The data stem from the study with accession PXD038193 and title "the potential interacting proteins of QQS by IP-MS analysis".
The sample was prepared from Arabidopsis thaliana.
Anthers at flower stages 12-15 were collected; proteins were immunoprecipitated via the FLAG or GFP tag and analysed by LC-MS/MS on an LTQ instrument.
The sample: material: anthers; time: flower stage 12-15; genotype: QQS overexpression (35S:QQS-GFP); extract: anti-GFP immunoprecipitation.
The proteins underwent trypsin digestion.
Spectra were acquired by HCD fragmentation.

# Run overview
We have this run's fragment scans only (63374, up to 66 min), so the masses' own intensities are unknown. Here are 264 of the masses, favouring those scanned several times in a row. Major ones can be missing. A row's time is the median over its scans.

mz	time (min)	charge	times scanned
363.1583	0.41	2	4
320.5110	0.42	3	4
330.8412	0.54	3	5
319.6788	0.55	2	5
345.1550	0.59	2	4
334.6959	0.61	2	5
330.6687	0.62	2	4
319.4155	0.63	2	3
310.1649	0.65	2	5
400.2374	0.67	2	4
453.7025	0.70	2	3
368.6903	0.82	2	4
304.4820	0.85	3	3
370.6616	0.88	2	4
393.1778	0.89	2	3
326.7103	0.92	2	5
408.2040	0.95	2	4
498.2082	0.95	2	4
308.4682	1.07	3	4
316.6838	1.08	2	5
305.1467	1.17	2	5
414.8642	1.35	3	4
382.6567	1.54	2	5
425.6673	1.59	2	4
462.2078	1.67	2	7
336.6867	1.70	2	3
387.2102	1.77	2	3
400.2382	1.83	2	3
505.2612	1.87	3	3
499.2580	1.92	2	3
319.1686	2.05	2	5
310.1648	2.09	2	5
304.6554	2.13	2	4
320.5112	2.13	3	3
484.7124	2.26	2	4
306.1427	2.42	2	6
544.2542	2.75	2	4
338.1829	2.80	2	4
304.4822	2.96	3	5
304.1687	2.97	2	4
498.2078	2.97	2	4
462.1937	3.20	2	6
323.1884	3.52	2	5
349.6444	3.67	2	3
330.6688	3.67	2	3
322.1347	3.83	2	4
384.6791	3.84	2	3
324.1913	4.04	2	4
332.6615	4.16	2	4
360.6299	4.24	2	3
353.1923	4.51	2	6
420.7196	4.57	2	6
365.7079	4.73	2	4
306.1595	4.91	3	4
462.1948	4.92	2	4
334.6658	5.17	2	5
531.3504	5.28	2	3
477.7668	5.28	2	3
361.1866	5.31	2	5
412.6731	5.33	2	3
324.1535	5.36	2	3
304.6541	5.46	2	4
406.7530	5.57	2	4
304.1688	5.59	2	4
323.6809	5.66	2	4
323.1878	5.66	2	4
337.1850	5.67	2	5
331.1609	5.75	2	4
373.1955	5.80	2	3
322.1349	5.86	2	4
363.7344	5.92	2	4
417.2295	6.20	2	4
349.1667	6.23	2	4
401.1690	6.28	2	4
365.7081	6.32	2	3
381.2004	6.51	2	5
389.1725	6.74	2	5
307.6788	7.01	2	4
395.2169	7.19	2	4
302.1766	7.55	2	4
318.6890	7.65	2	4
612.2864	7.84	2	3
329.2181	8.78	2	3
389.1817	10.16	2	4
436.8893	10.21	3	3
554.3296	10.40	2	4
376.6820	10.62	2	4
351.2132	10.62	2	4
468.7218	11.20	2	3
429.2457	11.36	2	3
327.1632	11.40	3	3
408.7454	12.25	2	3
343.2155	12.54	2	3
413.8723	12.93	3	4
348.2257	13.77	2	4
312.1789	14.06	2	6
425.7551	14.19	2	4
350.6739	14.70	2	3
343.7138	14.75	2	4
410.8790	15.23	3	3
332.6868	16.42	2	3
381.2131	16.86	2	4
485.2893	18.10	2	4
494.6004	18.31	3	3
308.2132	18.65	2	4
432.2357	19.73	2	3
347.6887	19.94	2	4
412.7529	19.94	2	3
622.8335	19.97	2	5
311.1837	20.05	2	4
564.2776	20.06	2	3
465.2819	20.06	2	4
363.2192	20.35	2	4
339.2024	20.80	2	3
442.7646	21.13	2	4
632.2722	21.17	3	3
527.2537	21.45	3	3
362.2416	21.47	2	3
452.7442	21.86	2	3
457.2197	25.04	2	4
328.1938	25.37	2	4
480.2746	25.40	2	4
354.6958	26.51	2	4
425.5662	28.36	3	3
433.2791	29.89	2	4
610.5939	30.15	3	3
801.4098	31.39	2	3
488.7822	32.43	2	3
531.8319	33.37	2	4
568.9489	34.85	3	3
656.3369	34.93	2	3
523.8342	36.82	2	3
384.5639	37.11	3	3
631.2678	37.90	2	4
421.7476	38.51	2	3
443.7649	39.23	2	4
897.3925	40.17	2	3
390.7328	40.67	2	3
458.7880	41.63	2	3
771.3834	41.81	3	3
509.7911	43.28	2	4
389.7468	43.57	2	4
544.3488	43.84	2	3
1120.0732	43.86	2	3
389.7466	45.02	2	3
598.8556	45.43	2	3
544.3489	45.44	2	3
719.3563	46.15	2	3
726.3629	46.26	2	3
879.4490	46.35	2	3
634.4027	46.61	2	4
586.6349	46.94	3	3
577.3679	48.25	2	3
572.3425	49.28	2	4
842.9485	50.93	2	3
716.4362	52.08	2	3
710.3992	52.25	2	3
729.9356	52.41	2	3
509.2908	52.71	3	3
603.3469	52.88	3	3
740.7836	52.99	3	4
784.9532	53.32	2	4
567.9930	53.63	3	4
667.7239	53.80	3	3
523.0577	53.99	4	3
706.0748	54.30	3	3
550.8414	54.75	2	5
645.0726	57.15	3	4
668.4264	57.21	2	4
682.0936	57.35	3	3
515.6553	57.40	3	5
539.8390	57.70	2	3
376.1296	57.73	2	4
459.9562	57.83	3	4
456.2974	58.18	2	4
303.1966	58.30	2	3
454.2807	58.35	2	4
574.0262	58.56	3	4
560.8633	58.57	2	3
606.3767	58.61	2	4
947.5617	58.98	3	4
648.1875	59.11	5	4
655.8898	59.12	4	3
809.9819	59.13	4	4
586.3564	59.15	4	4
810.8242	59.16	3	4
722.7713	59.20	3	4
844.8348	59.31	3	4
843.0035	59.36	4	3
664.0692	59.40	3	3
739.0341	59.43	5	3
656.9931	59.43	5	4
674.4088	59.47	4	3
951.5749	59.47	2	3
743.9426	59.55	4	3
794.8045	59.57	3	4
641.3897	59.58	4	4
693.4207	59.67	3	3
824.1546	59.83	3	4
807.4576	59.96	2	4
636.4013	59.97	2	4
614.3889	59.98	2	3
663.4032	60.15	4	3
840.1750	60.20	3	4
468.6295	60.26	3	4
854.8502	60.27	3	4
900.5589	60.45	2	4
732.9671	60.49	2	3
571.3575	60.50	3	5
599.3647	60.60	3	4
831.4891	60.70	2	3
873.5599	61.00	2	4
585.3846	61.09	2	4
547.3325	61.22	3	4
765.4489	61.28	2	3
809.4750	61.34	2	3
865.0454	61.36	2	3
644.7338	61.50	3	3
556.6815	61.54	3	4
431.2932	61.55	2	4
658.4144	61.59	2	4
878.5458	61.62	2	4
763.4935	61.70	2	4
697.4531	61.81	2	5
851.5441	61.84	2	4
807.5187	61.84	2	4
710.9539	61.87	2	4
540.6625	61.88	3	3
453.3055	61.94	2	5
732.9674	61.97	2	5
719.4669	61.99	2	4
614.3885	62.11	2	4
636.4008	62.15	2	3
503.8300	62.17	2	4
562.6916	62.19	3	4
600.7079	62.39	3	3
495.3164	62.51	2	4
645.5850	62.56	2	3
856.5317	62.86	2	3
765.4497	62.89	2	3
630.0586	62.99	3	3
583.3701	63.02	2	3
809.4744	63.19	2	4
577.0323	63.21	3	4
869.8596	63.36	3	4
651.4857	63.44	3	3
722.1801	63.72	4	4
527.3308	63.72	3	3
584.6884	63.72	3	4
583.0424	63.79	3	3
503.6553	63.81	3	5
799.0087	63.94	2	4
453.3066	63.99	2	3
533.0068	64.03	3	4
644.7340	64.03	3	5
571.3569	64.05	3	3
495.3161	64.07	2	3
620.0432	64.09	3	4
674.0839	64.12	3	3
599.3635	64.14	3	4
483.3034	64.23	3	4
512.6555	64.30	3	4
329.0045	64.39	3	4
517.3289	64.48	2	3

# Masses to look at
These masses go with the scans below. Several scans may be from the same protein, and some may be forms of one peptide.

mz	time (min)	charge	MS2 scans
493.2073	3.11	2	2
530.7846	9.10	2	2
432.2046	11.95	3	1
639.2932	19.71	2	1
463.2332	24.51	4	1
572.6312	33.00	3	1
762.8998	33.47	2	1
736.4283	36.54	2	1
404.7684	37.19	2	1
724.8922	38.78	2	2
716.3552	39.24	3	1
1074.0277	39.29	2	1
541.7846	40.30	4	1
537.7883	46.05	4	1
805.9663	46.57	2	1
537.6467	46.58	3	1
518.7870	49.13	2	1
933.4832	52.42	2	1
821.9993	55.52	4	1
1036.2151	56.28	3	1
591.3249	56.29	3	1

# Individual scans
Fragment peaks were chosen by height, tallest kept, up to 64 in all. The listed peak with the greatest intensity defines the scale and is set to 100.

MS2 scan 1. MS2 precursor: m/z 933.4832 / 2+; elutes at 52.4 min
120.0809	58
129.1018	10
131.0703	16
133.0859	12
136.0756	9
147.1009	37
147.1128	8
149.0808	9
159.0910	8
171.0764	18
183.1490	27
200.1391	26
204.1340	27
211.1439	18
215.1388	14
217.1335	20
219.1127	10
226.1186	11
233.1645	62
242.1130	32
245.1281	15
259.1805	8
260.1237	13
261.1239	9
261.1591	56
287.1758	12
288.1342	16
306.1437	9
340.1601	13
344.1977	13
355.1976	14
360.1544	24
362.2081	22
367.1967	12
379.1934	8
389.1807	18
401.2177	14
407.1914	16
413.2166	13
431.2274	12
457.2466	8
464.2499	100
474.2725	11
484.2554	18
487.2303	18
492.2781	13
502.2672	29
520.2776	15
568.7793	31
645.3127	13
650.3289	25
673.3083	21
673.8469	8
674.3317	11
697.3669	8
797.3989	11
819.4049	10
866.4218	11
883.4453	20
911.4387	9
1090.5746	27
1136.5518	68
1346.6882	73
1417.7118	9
Leading candidate: FLTSAPLPQNFWPYGK (99%)
Fragment assignments: 147.1128 = y1; 204.1340 = y2; 367.1967 = y3; 464.2499 = y4; 650.3289 = y5; 797.3989 = y6; 911.4387 = y7; 1136.5518 = y9; 568.7793 = y9++; 1346.6882 = y11; 673.8469 = y11++; 261.1591 = b2; 362.2081 = b3; 520.2776 = b5; 129.1018 = y1-H2O; 344.1977 = b3-H2O; 431.2274 = b4-H2O; 502.2672 = b5-H2O; 233.1645 = a2; 492.2781 = a5; 183.1490 = internal PL-CO; 211.1439 = internal PL; 215.1388 = internal LT; 226.1186 = internal PQ; 242.1130 = internal TSA-H2O; 260.1237 = internal TSA; 261.1239 = internal PY; 340.1601 = internal PQN; 487.2303 = internal PQNF; 673.3083 = internal PQNFW; 697.3669 = internal PLPQNF; 120.0809 = Imm-F; 136.0756 = Imm-Y; 159.0910 = Imm-W

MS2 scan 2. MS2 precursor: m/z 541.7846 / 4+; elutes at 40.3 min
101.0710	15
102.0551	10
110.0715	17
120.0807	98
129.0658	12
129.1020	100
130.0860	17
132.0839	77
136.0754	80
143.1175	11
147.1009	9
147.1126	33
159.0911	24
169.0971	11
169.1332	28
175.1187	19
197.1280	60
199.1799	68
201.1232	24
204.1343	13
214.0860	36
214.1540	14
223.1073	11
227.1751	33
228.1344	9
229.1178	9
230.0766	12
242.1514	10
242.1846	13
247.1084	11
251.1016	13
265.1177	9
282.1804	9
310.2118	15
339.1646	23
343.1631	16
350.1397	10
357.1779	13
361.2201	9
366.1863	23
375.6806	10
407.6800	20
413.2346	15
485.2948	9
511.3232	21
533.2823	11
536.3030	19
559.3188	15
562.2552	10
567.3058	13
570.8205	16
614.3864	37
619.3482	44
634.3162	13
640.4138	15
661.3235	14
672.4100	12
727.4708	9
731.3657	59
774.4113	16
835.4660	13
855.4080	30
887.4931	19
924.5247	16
Leading candidate: FM(ox)GIPHDLPPALKPGTDVSR (90%)
Fragment assignments: 175.1187 = y1; 361.2201 = y3; 634.3162 = y6; 731.3657 = y7; 366.1863 = y7++; 570.8205 = y11++; 619.3482 = y12++; 413.2346 = y12+++; 567.3058 = y16+++; 407.6800 = b7++; 357.1779 = y7-H2O++; 282.1804 = internal PAL; 110.0715 = Imm-H; 120.0807 = Imm-F

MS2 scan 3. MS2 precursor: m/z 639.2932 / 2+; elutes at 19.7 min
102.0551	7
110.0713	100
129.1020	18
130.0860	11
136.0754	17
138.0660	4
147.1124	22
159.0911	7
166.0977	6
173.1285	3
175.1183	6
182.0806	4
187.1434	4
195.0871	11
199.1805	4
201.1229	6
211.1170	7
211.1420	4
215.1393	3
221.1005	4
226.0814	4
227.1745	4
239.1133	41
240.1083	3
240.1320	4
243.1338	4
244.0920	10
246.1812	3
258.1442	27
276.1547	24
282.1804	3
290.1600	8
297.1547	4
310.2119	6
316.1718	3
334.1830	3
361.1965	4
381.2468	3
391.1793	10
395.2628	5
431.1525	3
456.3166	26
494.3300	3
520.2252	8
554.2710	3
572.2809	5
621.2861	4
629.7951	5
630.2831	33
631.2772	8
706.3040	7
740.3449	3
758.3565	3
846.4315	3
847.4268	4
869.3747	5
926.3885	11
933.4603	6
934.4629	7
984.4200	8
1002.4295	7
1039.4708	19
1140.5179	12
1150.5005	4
Leading candidate: HTLGYWEDEK (99%)
Fragment assignments: 147.1124 = y1; 276.1547 = y2; 391.1793 = y3; 520.2252 = y4; 706.3040 = y5; 926.3885 = y7; 1039.4708 = y8; 1140.5179 = y9; 239.1133 = b2; 572.2809 = b5; 758.3565 = b6; 1002.4295 = b8; 129.1020 = y1-H2O; 130.0860 = y1-NH3; 258.1442 = y2-H2O; 221.1005 = b2-H2O; 334.1830 = b3-H2O; 554.2710 = b5-H2O; 740.3449 = b6-H2O; 984.4200 = b8-H2O; 211.1170 = a2; 630.2831 = precursor-H2O++; 187.1434 = internal TL-CO; 215.1393 = internal TL; 431.1525 = internal WED; 102.0551 = Imm-E; 110.0713 = Imm-H; 136.0754 = Imm-Y; 159.0911 = Imm-W

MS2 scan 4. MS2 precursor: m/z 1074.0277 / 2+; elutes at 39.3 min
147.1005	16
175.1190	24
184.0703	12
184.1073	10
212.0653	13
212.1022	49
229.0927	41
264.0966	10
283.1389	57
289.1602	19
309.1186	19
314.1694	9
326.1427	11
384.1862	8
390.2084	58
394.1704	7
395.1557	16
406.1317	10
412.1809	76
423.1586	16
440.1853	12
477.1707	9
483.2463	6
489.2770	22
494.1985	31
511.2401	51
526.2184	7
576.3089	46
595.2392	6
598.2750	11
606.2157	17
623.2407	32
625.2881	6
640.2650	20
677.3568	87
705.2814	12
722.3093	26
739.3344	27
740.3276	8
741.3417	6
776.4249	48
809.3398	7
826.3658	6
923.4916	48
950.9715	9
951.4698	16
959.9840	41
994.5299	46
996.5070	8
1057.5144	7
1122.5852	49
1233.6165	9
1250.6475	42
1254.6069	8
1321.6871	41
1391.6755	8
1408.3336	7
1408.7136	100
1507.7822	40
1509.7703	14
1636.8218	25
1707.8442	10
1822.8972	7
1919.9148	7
Leading candidate: NNPNAEVSAQQAFVTSVTNR (99%)
Fragment assignments: 175.1190 = y1; 289.1602 = y2; 390.2084 = y3; 489.2770 = y4; 576.3089 = y5; 677.3568 = y6; 776.4249 = y7; 923.4916 = y8; 994.5299 = y9; 1122.5852 = y10; 1250.6475 = y11; 1321.6871 = y12; 1408.7136 = y13; 1507.7822 = y14; 1636.8218 = y15; 959.9840 = y18++; 229.0927 = b2; 326.1427 = b3; 440.1853 = b4; 640.2650 = b6; 739.3344 = b7; 826.3658 = b8; 1233.6165 = y11-NH3; 1391.6755 = y13-NH3; 950.9715 = y18-H2O++; 951.4698 = y18-NH3++; 212.0653 = b2-NH3; 309.1186 = b3-NH3; 423.1586 = b4-NH3; 494.1985 = b5-NH3; 623.2407 = b6-NH3; 722.3093 = b7-NH3; 809.3398 = b8-NH3; 184.1073 = internal NP-CO; 212.1022 = internal NP; 283.1389 = internal PNA; 412.1809 = internal PNAE

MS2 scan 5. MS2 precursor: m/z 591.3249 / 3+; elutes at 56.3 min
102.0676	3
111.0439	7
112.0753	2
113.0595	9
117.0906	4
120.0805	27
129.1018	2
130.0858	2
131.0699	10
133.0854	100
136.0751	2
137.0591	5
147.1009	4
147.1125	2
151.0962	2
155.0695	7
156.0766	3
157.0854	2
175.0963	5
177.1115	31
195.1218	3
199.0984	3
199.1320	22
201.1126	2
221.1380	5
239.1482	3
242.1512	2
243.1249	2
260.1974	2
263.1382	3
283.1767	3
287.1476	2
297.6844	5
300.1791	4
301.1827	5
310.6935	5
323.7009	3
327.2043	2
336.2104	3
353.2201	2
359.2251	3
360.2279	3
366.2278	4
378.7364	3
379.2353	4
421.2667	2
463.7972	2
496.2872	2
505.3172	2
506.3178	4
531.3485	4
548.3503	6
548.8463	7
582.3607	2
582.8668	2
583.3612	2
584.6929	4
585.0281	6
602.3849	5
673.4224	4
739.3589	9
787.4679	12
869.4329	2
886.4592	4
Leading candidate: VPDLAENFVNAAASLLK (90%)
Fragment assignments: 147.1125 = y1; 260.1974 = y2; 531.3485 = y5; 602.3849 = y6; 673.4224 = y7; 787.4679 = y8; 739.3589 = b7; 129.1018 = y1-H2O; 130.0858 = y1-NH3; 120.0805 = Imm-F

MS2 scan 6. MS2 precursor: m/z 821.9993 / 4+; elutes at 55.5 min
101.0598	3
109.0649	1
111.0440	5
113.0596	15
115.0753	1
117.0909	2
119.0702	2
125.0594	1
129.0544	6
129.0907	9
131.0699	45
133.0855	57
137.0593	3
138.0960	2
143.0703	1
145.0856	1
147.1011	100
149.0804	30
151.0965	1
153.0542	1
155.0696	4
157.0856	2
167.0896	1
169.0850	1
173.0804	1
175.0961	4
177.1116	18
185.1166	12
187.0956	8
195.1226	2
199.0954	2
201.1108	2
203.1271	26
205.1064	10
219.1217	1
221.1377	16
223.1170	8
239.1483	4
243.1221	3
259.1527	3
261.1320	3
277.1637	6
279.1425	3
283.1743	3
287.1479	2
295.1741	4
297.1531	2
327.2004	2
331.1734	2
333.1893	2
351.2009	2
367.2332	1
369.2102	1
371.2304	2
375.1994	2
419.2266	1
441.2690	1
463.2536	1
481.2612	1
Leading candidate: none found

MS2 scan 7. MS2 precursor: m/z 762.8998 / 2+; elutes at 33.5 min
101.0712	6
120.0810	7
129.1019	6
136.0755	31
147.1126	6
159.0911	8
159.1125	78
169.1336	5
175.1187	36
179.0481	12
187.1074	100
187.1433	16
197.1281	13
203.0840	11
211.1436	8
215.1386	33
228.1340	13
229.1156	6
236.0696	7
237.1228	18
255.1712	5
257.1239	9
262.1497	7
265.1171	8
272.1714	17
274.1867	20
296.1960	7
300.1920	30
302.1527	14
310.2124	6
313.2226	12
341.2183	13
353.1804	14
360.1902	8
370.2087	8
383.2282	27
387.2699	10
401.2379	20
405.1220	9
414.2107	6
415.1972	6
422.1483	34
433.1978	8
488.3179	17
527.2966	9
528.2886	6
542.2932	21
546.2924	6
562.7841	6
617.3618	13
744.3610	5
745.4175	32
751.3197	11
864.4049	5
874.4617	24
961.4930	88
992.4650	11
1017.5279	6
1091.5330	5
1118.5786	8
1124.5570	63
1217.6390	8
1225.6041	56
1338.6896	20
Leading candidate: SVLTYSEQETLVR (99%)
Fragment assignments: 175.1187 = y1; 274.1867 = y2; 387.2699 = y3; 488.3179 = y4; 617.3618 = y5; 745.4175 = y6; 874.4617 = y7; 961.4930 = y8; 1124.5570 = y9; 562.7841 = y9++; 1225.6041 = y10; 1338.6896 = y11; 187.1074 = b2; 300.1920 = b3; 401.2379 = b4; 383.2282 = b4-H2O; 546.2924 = b5-H2O; 159.1125 = a2; 187.1433 = internal LT-CO; 197.1281 = internal LT-H2O; 215.1386 = internal LT; 237.1228 = internal TY-CO; 265.1171 = internal TY; 101.0712 = Imm-Q; 136.0755 = Imm-Y

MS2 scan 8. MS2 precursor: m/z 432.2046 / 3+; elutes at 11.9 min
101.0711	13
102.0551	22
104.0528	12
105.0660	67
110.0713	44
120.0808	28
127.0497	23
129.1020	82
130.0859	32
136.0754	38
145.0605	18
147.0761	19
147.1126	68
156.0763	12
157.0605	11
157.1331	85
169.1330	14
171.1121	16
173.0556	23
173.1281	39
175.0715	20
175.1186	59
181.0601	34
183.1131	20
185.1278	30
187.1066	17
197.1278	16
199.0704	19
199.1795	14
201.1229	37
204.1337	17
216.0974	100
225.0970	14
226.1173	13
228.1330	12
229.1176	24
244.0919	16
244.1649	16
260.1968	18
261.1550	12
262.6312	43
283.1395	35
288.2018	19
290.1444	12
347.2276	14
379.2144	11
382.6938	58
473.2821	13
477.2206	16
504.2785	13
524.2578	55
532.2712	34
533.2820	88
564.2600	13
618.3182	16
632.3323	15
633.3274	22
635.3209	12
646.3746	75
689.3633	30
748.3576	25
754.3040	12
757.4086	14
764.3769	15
Leading candidate: ALINEDDPHDR (99%)
Fragment assignments: 175.1186 = y1; 290.1444 = y2; 524.2578 = y4; 262.6312 = y4++; 754.3040 = y6; 185.1278 = b2; 157.1331 = a2; 102.0551 = Imm-E; 110.0713 = Imm-H

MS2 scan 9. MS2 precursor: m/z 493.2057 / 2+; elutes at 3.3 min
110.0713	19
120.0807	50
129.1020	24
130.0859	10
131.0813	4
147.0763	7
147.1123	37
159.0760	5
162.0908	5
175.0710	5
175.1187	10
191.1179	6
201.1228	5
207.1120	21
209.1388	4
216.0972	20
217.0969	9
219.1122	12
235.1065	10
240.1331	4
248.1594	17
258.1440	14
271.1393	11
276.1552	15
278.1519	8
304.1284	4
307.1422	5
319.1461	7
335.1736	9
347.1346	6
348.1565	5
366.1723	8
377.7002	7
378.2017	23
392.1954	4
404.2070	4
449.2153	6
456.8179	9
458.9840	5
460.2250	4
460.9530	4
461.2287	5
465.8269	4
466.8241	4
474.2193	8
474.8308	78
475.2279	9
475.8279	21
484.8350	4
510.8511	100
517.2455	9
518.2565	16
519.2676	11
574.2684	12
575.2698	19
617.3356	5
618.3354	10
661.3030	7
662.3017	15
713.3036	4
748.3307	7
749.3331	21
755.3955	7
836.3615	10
Leading candidate: TGNNC(cam)YEK (90%)
Fragment assignments: 147.1123 = y1; 276.1552 = y2; 713.3036 = y5; 159.0760 = b2; 129.1020 = y1-H2O; 130.0859 = y1-NH3; 258.1440 = y2-H2O; 131.0813 = a2
Probably mixed in: FSSSGGGGGGGR, charge 2, m/z 491.72; its peaks: 175.1187 = y1; 235.1065 = b2; 460.2250 = y6; 517.2455 = y7; 574.2684 = y8; 661.3030 = y9; 748.3307 = y10

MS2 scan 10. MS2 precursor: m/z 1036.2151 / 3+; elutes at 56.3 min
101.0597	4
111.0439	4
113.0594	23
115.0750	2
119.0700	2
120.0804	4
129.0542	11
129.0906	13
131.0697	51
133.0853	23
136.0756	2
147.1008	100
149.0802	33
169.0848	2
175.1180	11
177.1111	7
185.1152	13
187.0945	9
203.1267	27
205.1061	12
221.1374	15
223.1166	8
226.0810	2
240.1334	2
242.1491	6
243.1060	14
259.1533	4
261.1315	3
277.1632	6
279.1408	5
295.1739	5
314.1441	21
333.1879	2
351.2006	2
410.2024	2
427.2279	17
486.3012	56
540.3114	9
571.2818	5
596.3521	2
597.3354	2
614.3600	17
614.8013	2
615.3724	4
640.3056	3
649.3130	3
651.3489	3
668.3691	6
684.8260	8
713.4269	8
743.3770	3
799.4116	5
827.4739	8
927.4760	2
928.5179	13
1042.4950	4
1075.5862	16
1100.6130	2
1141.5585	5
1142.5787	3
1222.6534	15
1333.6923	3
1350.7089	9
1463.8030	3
Leading candidate: NQALLQMQDVSSAVSALQFFTNVQPTIR (90%)
Fragment assignments: 175.1180 = y1; 486.3012 = y4; 614.3600 = y5; 713.4269 = y6; 827.4739 = y7; 928.5179 = y8; 1075.5862 = y9; 1222.6534 = y10; 1350.7089 = y11; 1463.8030 = y12; 243.1060 = b2; 314.1441 = b3; 427.2279 = b4; 540.3114 = b5; 668.3691 = b6; 799.4116 = b7; 927.4760 = b8; 1042.4950 = b9; 1141.5585 = b10; 596.3521 = y5-H2O; 597.3354 = y5-NH3; 1333.6923 = y11-NH3; 226.0810 = b2-NH3; 410.2024 = b4-NH3; 651.3489 = b6-NH3; 120.0804 = Imm-F

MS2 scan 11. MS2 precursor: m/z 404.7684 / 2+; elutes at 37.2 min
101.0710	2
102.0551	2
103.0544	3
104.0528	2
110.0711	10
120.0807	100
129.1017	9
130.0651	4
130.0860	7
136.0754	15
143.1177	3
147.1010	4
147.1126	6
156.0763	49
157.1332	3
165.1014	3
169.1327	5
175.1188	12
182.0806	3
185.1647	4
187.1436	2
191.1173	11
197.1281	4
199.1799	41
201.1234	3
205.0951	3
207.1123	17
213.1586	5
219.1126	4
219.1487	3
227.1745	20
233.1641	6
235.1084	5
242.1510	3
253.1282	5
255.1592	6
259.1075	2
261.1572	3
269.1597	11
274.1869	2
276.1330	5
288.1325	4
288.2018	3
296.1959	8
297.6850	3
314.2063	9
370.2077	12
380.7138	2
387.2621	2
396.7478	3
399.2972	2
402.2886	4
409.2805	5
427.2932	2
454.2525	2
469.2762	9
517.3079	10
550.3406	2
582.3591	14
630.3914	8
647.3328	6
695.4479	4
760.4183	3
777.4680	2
Leading candidate: ILLVTIH (99%)
Fragment assignments: 156.0763 = y1; 269.1597 = y2; 370.2077 = y3; 469.2762 = y4; 582.3591 = y5; 695.4479 = y6; 227.1745 = b2; 199.1799 = a2; 296.1959 = internal LVT-H2O; 314.2063 = internal LVT; 427.2932 = internal LLVT; 110.0711 = Imm-H

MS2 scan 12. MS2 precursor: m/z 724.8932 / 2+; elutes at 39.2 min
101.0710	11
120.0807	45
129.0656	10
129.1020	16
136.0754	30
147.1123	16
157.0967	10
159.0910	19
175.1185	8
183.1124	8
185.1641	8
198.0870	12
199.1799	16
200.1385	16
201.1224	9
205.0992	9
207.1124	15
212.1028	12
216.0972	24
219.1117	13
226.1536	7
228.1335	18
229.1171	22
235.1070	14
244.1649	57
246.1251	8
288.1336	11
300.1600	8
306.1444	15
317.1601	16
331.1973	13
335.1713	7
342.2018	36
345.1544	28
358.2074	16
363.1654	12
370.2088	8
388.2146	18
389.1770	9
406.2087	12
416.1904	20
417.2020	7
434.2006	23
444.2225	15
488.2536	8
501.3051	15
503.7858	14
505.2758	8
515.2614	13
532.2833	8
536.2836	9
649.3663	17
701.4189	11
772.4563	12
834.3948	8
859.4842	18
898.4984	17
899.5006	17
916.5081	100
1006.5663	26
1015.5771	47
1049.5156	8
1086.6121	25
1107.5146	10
Leading candidate: GASFAVGSASILGSPK (99%)
Fragment assignments: 147.1123 = y1; 244.1649 = y2; 331.1973 = y3; 388.2146 = y4; 501.3051 = y5; 701.4189 = y7; 772.4563 = y8; 859.4842 = y9; 916.5081 = y10; 1015.5771 = y11; 1086.6121 = y12; 129.0656 = b2; 216.0972 = b3; 363.1654 = b4; 434.2006 = b5; 129.1020 = y1-H2O; 226.1536 = y2-H2O; 370.2088 = y4-H2O; 898.4984 = y10-H2O; 198.0870 = b3-H2O; 345.1544 = b4-H2O; 416.1904 = b5-H2O; 515.2614 = b6-H2O; 101.0710 = a2; 335.1713 = a4; 406.2087 = a5; 157.0967 = internal VG; 183.1124 = internal SI-H2O; 201.1224 = internal SI; 207.1124 = internal SF-CO; 219.1117 = internal FA; 228.1335 = internal AVG; 235.1070 = internal SF; 288.1336 = internal ASF-H2O; 306.1444 = internal ASF; 120.0807 = Imm-F; 899.5006 = y10-H2O 13C

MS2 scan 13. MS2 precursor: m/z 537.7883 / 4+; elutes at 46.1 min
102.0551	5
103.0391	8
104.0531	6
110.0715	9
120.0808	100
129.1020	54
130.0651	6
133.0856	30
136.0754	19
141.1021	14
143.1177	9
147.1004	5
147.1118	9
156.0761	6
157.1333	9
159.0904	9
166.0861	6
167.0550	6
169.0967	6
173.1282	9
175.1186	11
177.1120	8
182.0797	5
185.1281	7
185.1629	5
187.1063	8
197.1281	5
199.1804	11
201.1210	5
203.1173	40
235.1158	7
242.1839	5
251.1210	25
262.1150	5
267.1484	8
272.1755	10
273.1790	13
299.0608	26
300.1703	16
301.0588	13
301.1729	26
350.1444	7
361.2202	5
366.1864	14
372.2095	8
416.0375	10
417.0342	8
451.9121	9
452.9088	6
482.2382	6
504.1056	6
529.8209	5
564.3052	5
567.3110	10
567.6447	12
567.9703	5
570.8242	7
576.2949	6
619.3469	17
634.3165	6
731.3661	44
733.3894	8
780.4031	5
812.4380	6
Relative to scan 2, this peptide measures about 15.99 Da lighter. Recurring here: scan 2's y1, y3, y6, y7, y7++, y11++, y12++ and y16+++.
Leading candidate: FMGIPHDLPPALKPGTDVSR (90%)
Fragment assignments: 175.1186 = y1; 361.2202 = y3; 634.3165 = y6; 731.3661 = y7; 366.1864 = y7++; 570.8242 = y11++; 619.3469 = y12++; 567.3110 = y16+++; 251.1210 = a2; 350.1444 = internal PHD; 104.0531 = Imm-M; 110.0715 = Imm-H; 120.0808 = Imm-F; 567.6447 = y16+++ 13C

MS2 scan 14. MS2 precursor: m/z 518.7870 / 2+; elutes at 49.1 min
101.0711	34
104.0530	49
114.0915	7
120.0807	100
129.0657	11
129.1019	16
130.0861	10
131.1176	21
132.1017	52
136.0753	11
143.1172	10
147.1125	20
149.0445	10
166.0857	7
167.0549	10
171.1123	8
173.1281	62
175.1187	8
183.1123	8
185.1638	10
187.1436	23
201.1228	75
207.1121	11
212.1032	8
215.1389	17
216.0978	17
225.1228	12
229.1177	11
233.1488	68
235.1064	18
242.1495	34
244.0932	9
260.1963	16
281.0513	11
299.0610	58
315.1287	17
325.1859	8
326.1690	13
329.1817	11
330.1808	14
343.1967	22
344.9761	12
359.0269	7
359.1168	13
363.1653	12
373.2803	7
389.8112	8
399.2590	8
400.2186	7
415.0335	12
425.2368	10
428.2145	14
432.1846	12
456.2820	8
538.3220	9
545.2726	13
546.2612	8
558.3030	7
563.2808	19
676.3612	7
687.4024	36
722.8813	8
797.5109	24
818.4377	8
Leading candidate: ISFSQLQTI (99%)
Fragment assignments: 132.1017 = y1; 233.1488 = y2; 201.1228 = b2; 563.2808 = b5; 676.3612 = b6; 114.0915 = y1-H2O; 215.1389 = y2-H2O; 343.1967 = y3-H2O; 456.2820 = y4-H2O; 818.4377 = y7-H2O; 183.1123 = b2-H2O; 330.1808 = b3-H2O; 545.2726 = b5-H2O; 173.1281 = a2; 329.1817 = internal SQL; 363.1653 = internal FSQ; 101.0711 = Imm-Q; 120.0807 = Imm-F

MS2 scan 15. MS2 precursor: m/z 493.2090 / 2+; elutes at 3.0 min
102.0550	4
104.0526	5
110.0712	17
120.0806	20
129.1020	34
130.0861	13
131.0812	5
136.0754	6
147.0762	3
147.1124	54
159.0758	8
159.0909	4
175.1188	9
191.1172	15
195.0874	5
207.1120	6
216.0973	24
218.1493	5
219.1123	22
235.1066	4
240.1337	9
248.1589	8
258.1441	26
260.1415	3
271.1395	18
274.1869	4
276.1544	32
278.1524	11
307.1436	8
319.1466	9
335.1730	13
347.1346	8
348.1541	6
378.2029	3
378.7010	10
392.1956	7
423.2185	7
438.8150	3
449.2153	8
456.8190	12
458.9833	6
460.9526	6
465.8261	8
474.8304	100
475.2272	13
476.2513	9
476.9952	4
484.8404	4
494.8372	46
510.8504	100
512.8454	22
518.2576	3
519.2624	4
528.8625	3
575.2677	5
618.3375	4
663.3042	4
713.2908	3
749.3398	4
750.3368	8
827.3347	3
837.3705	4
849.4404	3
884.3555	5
Same precursor as scan 9 and at about the same time. The peaks in common include that scan's b2, y1, y2 and y5.
Leading candidate: TGNNC(cam)YEK (90%)
Fragment assignments: 147.1124 = y1; 276.1544 = y2; 713.2908 = y5; 827.3347 = y6; 884.3555 = y7; 159.0758 = b2; 129.1020 = y1-H2O; 130.0861 = y1-NH3; 258.1441 = y2-H2O; 131.0812 = a2; 102.0550 = Imm-E; 136.0754 = Imm-Y

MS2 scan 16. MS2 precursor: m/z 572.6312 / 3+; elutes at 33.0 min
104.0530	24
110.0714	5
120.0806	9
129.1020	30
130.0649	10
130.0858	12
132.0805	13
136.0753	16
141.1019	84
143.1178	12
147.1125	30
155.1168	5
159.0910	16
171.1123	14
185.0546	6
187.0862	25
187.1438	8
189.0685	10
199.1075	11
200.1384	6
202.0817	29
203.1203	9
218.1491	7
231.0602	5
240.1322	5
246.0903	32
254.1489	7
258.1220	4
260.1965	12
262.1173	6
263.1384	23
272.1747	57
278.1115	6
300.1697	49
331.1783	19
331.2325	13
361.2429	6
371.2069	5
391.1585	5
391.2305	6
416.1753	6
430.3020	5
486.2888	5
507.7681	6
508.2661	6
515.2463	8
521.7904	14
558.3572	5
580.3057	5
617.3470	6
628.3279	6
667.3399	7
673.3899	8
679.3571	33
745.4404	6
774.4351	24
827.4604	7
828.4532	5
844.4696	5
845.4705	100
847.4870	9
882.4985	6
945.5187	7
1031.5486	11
Leading candidate: MGGIPTNYHGEVVTIK (99%)
Fragment assignments: 147.1125 = y1; 260.1965 = y2; 361.2429 = y3; 745.4404 = y7; 882.4985 = y8; 580.3057 = y10++; 679.3571 = y12++; 189.0685 = b2; 246.0903 = b3; 129.1020 = y1-H2O; 130.0858 = y1-NH3; 104.0530 = Imm-M; 110.0714 = Imm-H; 136.0753 = Imm-Y

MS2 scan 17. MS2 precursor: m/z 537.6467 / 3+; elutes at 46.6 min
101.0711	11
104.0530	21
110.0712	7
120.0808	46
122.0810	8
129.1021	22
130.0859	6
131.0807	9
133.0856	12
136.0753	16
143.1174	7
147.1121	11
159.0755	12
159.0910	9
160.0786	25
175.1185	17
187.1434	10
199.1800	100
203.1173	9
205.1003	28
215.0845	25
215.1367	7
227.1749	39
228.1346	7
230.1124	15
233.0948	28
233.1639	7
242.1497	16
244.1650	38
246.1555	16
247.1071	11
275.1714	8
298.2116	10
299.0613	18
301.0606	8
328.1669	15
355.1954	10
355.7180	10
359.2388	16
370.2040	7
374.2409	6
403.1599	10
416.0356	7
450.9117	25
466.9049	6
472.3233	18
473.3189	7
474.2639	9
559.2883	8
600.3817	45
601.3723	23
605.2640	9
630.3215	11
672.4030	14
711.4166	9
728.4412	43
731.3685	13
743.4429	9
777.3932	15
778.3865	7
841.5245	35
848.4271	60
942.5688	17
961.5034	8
Leading candidate: SAAVAGALGGLAAGAVVAGK (90%)
Fragment assignments: 147.1121 = y1; 275.1714 = y3; 374.2409 = y4; 601.3723 = y7; 672.4030 = y8; 743.4429 = y9; 159.0755 = b2; 230.1124 = b3; 129.1021 = y1-H2O; 130.0859 = y1-NH3; 131.0807 = a2
Probably mixed in: MTLQQILAR, charge 2, m/z 537.31; its peaks: 175.1185 = y1; 233.0948 = b2; 246.1555 = y2; 359.2388 = y3; 472.3233 = y4; 600.3817 = y5; 728.4412 = y6; 841.5245 = y7; 942.5688 = y8

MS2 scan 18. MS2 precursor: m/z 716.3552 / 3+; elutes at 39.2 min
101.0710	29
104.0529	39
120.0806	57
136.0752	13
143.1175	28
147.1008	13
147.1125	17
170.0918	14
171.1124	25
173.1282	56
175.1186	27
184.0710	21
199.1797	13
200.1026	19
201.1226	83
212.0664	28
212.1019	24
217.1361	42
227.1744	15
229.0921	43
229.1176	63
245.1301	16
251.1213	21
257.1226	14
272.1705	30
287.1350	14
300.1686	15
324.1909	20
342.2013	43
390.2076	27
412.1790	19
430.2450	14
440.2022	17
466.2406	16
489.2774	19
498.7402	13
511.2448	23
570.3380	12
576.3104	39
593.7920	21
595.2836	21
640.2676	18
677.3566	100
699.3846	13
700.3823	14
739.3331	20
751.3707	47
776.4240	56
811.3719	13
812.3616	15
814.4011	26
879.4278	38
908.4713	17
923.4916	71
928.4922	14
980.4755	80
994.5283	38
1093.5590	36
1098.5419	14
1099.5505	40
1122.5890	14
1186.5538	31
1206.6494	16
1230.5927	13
Same neutral mass as scan 4, at another charge and at about the same time. Shared peaks include that scan's y3, y4, y5, y6, y7, y8, y9 and y10.
Leading candidate: NNPNAEVSAQQAFVTSVTNR (99%)
Fragment assignments: 175.1186 = y1; 390.2076 = y3; 489.2774 = y4; 576.3104 = y5; 677.3566 = y6; 776.4240 = y7; 923.4916 = y8; 994.5283 = y9; 1122.5890 = y10; 229.0921 = b2; 640.2676 = b6; 739.3331 = b7; 212.0664 = b2-NH3; 287.1350 = internal SAQ; 412.1790 = internal PNAE; 101.0710 = Imm-Q; 120.0806 = Imm-F

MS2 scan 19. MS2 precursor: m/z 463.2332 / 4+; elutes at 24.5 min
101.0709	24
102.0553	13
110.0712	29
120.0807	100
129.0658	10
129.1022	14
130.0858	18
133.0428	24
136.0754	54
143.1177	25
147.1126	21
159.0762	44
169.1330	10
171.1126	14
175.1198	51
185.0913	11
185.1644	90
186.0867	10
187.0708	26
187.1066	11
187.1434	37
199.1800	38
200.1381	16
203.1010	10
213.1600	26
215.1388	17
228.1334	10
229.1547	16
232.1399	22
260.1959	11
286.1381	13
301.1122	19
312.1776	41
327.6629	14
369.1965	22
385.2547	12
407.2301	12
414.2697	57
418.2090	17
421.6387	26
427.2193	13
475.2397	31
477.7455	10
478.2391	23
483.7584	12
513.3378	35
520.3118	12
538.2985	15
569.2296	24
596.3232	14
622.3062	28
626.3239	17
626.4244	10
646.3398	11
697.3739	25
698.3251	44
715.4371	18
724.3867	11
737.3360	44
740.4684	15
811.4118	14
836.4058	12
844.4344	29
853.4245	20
Leading candidate: SSHQELTTIEQNIHGR (99%)
Fragment assignments: 175.1198 = y1; 232.1399 = y2; 369.1965 = y3; 596.3232 = y5; 724.3867 = y6; 853.4245 = y7; 427.2193 = y7++; 483.7584 = y8++; 569.2296 = b5; 836.4058 = y7-NH3; 418.2090 = y7-H2O++; 475.2397 = y8-NH3++; 101.0709 = Imm-Q; 102.0553 = Imm-E; 110.0712 = Imm-H

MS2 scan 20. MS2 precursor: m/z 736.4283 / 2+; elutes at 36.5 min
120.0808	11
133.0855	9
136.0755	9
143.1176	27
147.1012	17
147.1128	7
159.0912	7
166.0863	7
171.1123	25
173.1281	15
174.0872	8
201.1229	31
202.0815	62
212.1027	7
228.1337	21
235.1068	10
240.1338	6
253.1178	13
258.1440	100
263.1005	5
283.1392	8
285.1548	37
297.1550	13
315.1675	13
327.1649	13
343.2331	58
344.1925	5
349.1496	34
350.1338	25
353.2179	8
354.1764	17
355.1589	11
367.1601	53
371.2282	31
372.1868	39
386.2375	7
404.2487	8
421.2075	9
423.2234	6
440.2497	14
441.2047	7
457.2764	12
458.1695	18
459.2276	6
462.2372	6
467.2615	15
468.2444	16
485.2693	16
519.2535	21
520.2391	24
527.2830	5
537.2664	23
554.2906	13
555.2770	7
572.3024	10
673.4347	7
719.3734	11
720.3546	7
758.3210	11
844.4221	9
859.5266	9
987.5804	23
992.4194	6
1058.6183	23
Leading candidate: LGGSVAGASVGVITGVK (99%)
Fragment assignments: 147.1128 = y1; 404.2487 = y4; 859.5266 = y9; 987.5804 = y11; 1058.6183 = y12; 171.1123 = b2; 228.1337 = b3; 315.1675 = b4; 485.2693 = b6; 386.2375 = y4-H2O; 457.2764 = y10-NH3++; 297.1550 = b4-H2O; 467.2615 = b6-H2O; 143.1176 = a2; 202.0815 = internal GGS; 240.1338 = internal SVA-H2O; 258.1440 = internal SVA; 371.2282 = internal GVIT

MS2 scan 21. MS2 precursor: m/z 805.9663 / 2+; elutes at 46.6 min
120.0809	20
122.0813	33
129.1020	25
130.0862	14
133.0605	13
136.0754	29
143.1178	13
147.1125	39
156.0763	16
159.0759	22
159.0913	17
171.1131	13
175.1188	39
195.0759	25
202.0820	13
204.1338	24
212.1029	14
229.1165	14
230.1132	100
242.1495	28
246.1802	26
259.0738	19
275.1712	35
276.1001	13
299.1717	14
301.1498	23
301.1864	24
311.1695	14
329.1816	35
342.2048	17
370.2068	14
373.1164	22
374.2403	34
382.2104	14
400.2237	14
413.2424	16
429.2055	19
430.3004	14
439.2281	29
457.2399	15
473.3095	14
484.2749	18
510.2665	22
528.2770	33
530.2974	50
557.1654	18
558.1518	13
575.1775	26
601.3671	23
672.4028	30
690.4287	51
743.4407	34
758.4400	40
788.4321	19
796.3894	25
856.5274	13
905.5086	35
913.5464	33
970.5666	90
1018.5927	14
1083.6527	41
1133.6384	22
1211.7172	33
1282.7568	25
The same neutral mass as scan 17, in a different charge state and at about the same time. Recurring here: scan 17's b2, b3, y1, y3, y4, y7, y8 and y9.
Leading candidate: SAAVAGALGGLAAGAVVAGK (99%)
Fragment assignments: 147.1125 = y1; 204.1338 = y2; 275.1712 = y3; 374.2403 = y4; 473.3095 = y5; 601.3671 = y7; 672.4028 = y8; 743.4407 = y9; 856.5274 = y10; 913.5464 = y11; 970.5666 = y12; 1083.6527 = y13; 1211.7172 = y15; 1282.7568 = y16; 159.0759 = b2; 230.1132 = b3; 329.1816 = b4; 457.2399 = b6; 528.2770 = b7; 129.1020 = y1-H2O; 130.0862 = y1-NH3; 212.1029 = b3-H2O; 311.1695 = b4-H2O; 382.2104 = b5-H2O; 439.2281 = b6-H2O; 510.2665 = b7-H2O; 301.1864 = a4; 143.1178 = internal AV-CO; 171.1131 = internal AV; 242.1495 = internal AAV; 299.1717 = internal AVAG

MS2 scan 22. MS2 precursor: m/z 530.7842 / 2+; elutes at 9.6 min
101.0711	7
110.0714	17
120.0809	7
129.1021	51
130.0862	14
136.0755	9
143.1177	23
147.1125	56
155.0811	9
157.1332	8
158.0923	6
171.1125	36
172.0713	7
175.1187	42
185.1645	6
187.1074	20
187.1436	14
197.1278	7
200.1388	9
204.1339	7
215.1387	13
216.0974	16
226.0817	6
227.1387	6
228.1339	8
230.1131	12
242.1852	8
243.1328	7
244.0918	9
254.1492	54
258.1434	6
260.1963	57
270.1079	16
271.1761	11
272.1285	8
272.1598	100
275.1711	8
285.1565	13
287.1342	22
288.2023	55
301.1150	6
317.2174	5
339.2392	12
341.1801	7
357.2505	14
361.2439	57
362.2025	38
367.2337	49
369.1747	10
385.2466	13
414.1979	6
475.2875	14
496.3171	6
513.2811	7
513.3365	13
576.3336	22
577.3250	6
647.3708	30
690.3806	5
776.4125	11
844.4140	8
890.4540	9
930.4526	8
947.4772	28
Leading candidate: LGNEATISQK (99%)
Fragment assignments: 147.1125 = y1; 275.1711 = y2; 362.2025 = y3; 475.2875 = y4; 576.3336 = y5; 647.3708 = y6; 776.4125 = y7; 890.4540 = y8; 947.4772 = y9; 171.1125 = b2; 285.1565 = b3; 414.1979 = b4; 129.1021 = y1-H2O; 130.0862 = y1-NH3; 258.1434 = y2-NH3; 930.4526 = y9-NH3; 143.1177 = a2; 301.1150 = internal GNE; 101.0711 = Imm-Q

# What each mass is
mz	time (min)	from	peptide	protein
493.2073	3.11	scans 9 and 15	TGNNC(cam)YEK	At1g54020
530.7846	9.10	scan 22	LGNEATISQK	ATHA2-1
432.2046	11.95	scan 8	ALINEDDPHDR	GAMMA-ADR
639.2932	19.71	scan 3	HTLGYWEDEK	SDH1-1
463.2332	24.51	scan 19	SSHQELTTIEQNIHGR	At1g43190
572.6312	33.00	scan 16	MGGIPTNYHGEVVTIK	SDH1-1
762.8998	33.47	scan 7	SVLTYSEQETLVR	GAMMA-ADR
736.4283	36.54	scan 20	LGGSVAGASVGVITGVK	TIM23-2
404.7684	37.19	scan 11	ILLVTIH	At1g43190
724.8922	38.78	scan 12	GASFAVGSASILGSPK	At1g54020
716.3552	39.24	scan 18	NNPNAEVSAQQAFVTSVTNR	At1g54020
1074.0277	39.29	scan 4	NNPNAEVSAQQAFVTSVTNR	At1g54020
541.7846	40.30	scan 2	FM(ox)GIPHDLPPALKPGTDVSR	At1g54020
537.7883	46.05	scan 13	FMGIPHDLPPALKPGTDVSR	At1g54020
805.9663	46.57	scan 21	SAAVAGALGGLAAGAVVAGK	TIM23-2
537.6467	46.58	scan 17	SAAVAGALGGLAAGAVVAGK	TIM23-2
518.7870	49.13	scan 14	ISFSQLQTI	At1g43190
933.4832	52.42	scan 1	FLTSAPLPQNFWPYGK	At1g54020
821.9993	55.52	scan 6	unassigned	-
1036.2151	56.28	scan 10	NQALLQMQDVSSAVSALQFFTNVQPTIR	At1g43190
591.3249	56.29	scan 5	VPDLAENFVNAAASLLK	GAMMA-ADR

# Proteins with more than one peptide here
- Scans 1, 2, 4, 9, 12, 13, 15 and 18: 5 peptides of GDSL esterase/lipase At1g54020 (At1g54020, Q9C5N8). These scans cover residues 49-64, 86-121, 165-184 and 220-227 of its 372 residues.
- Scans 3 and 16: 2 peptides of Succinate dehydrogenase [ubiquinone] flavoprotein subunit 1, mitochondrial (SDH1-1, O82663). These scans cover residues 399-414 and 598-607 of its 634 residues.
- Scans 5, 7 and 8: 3 peptides of AP-1 complex subunit gamma-1 (GAMMA-ADR, Q84K16). These scans cover residues 39-49, 171-187 and 466-478 of its 876 residues.
- Scans 10, 11, 14 and 19: 4 peptides of Polypyrimidine tract-binding protein homolog 3 (At1g43190, Q6ICX4). These scans cover residues 42-69, 78-93, 100-106 and 424-432 of its 432 residues.
- Scans 17, 20 and 21: 2 peptides of Mitochondrial import inner membrane translocase subunit TIM23-2 (TIM23-2, Q38820). These scans cover residues 69-85 and 160-179 of its 188 residues.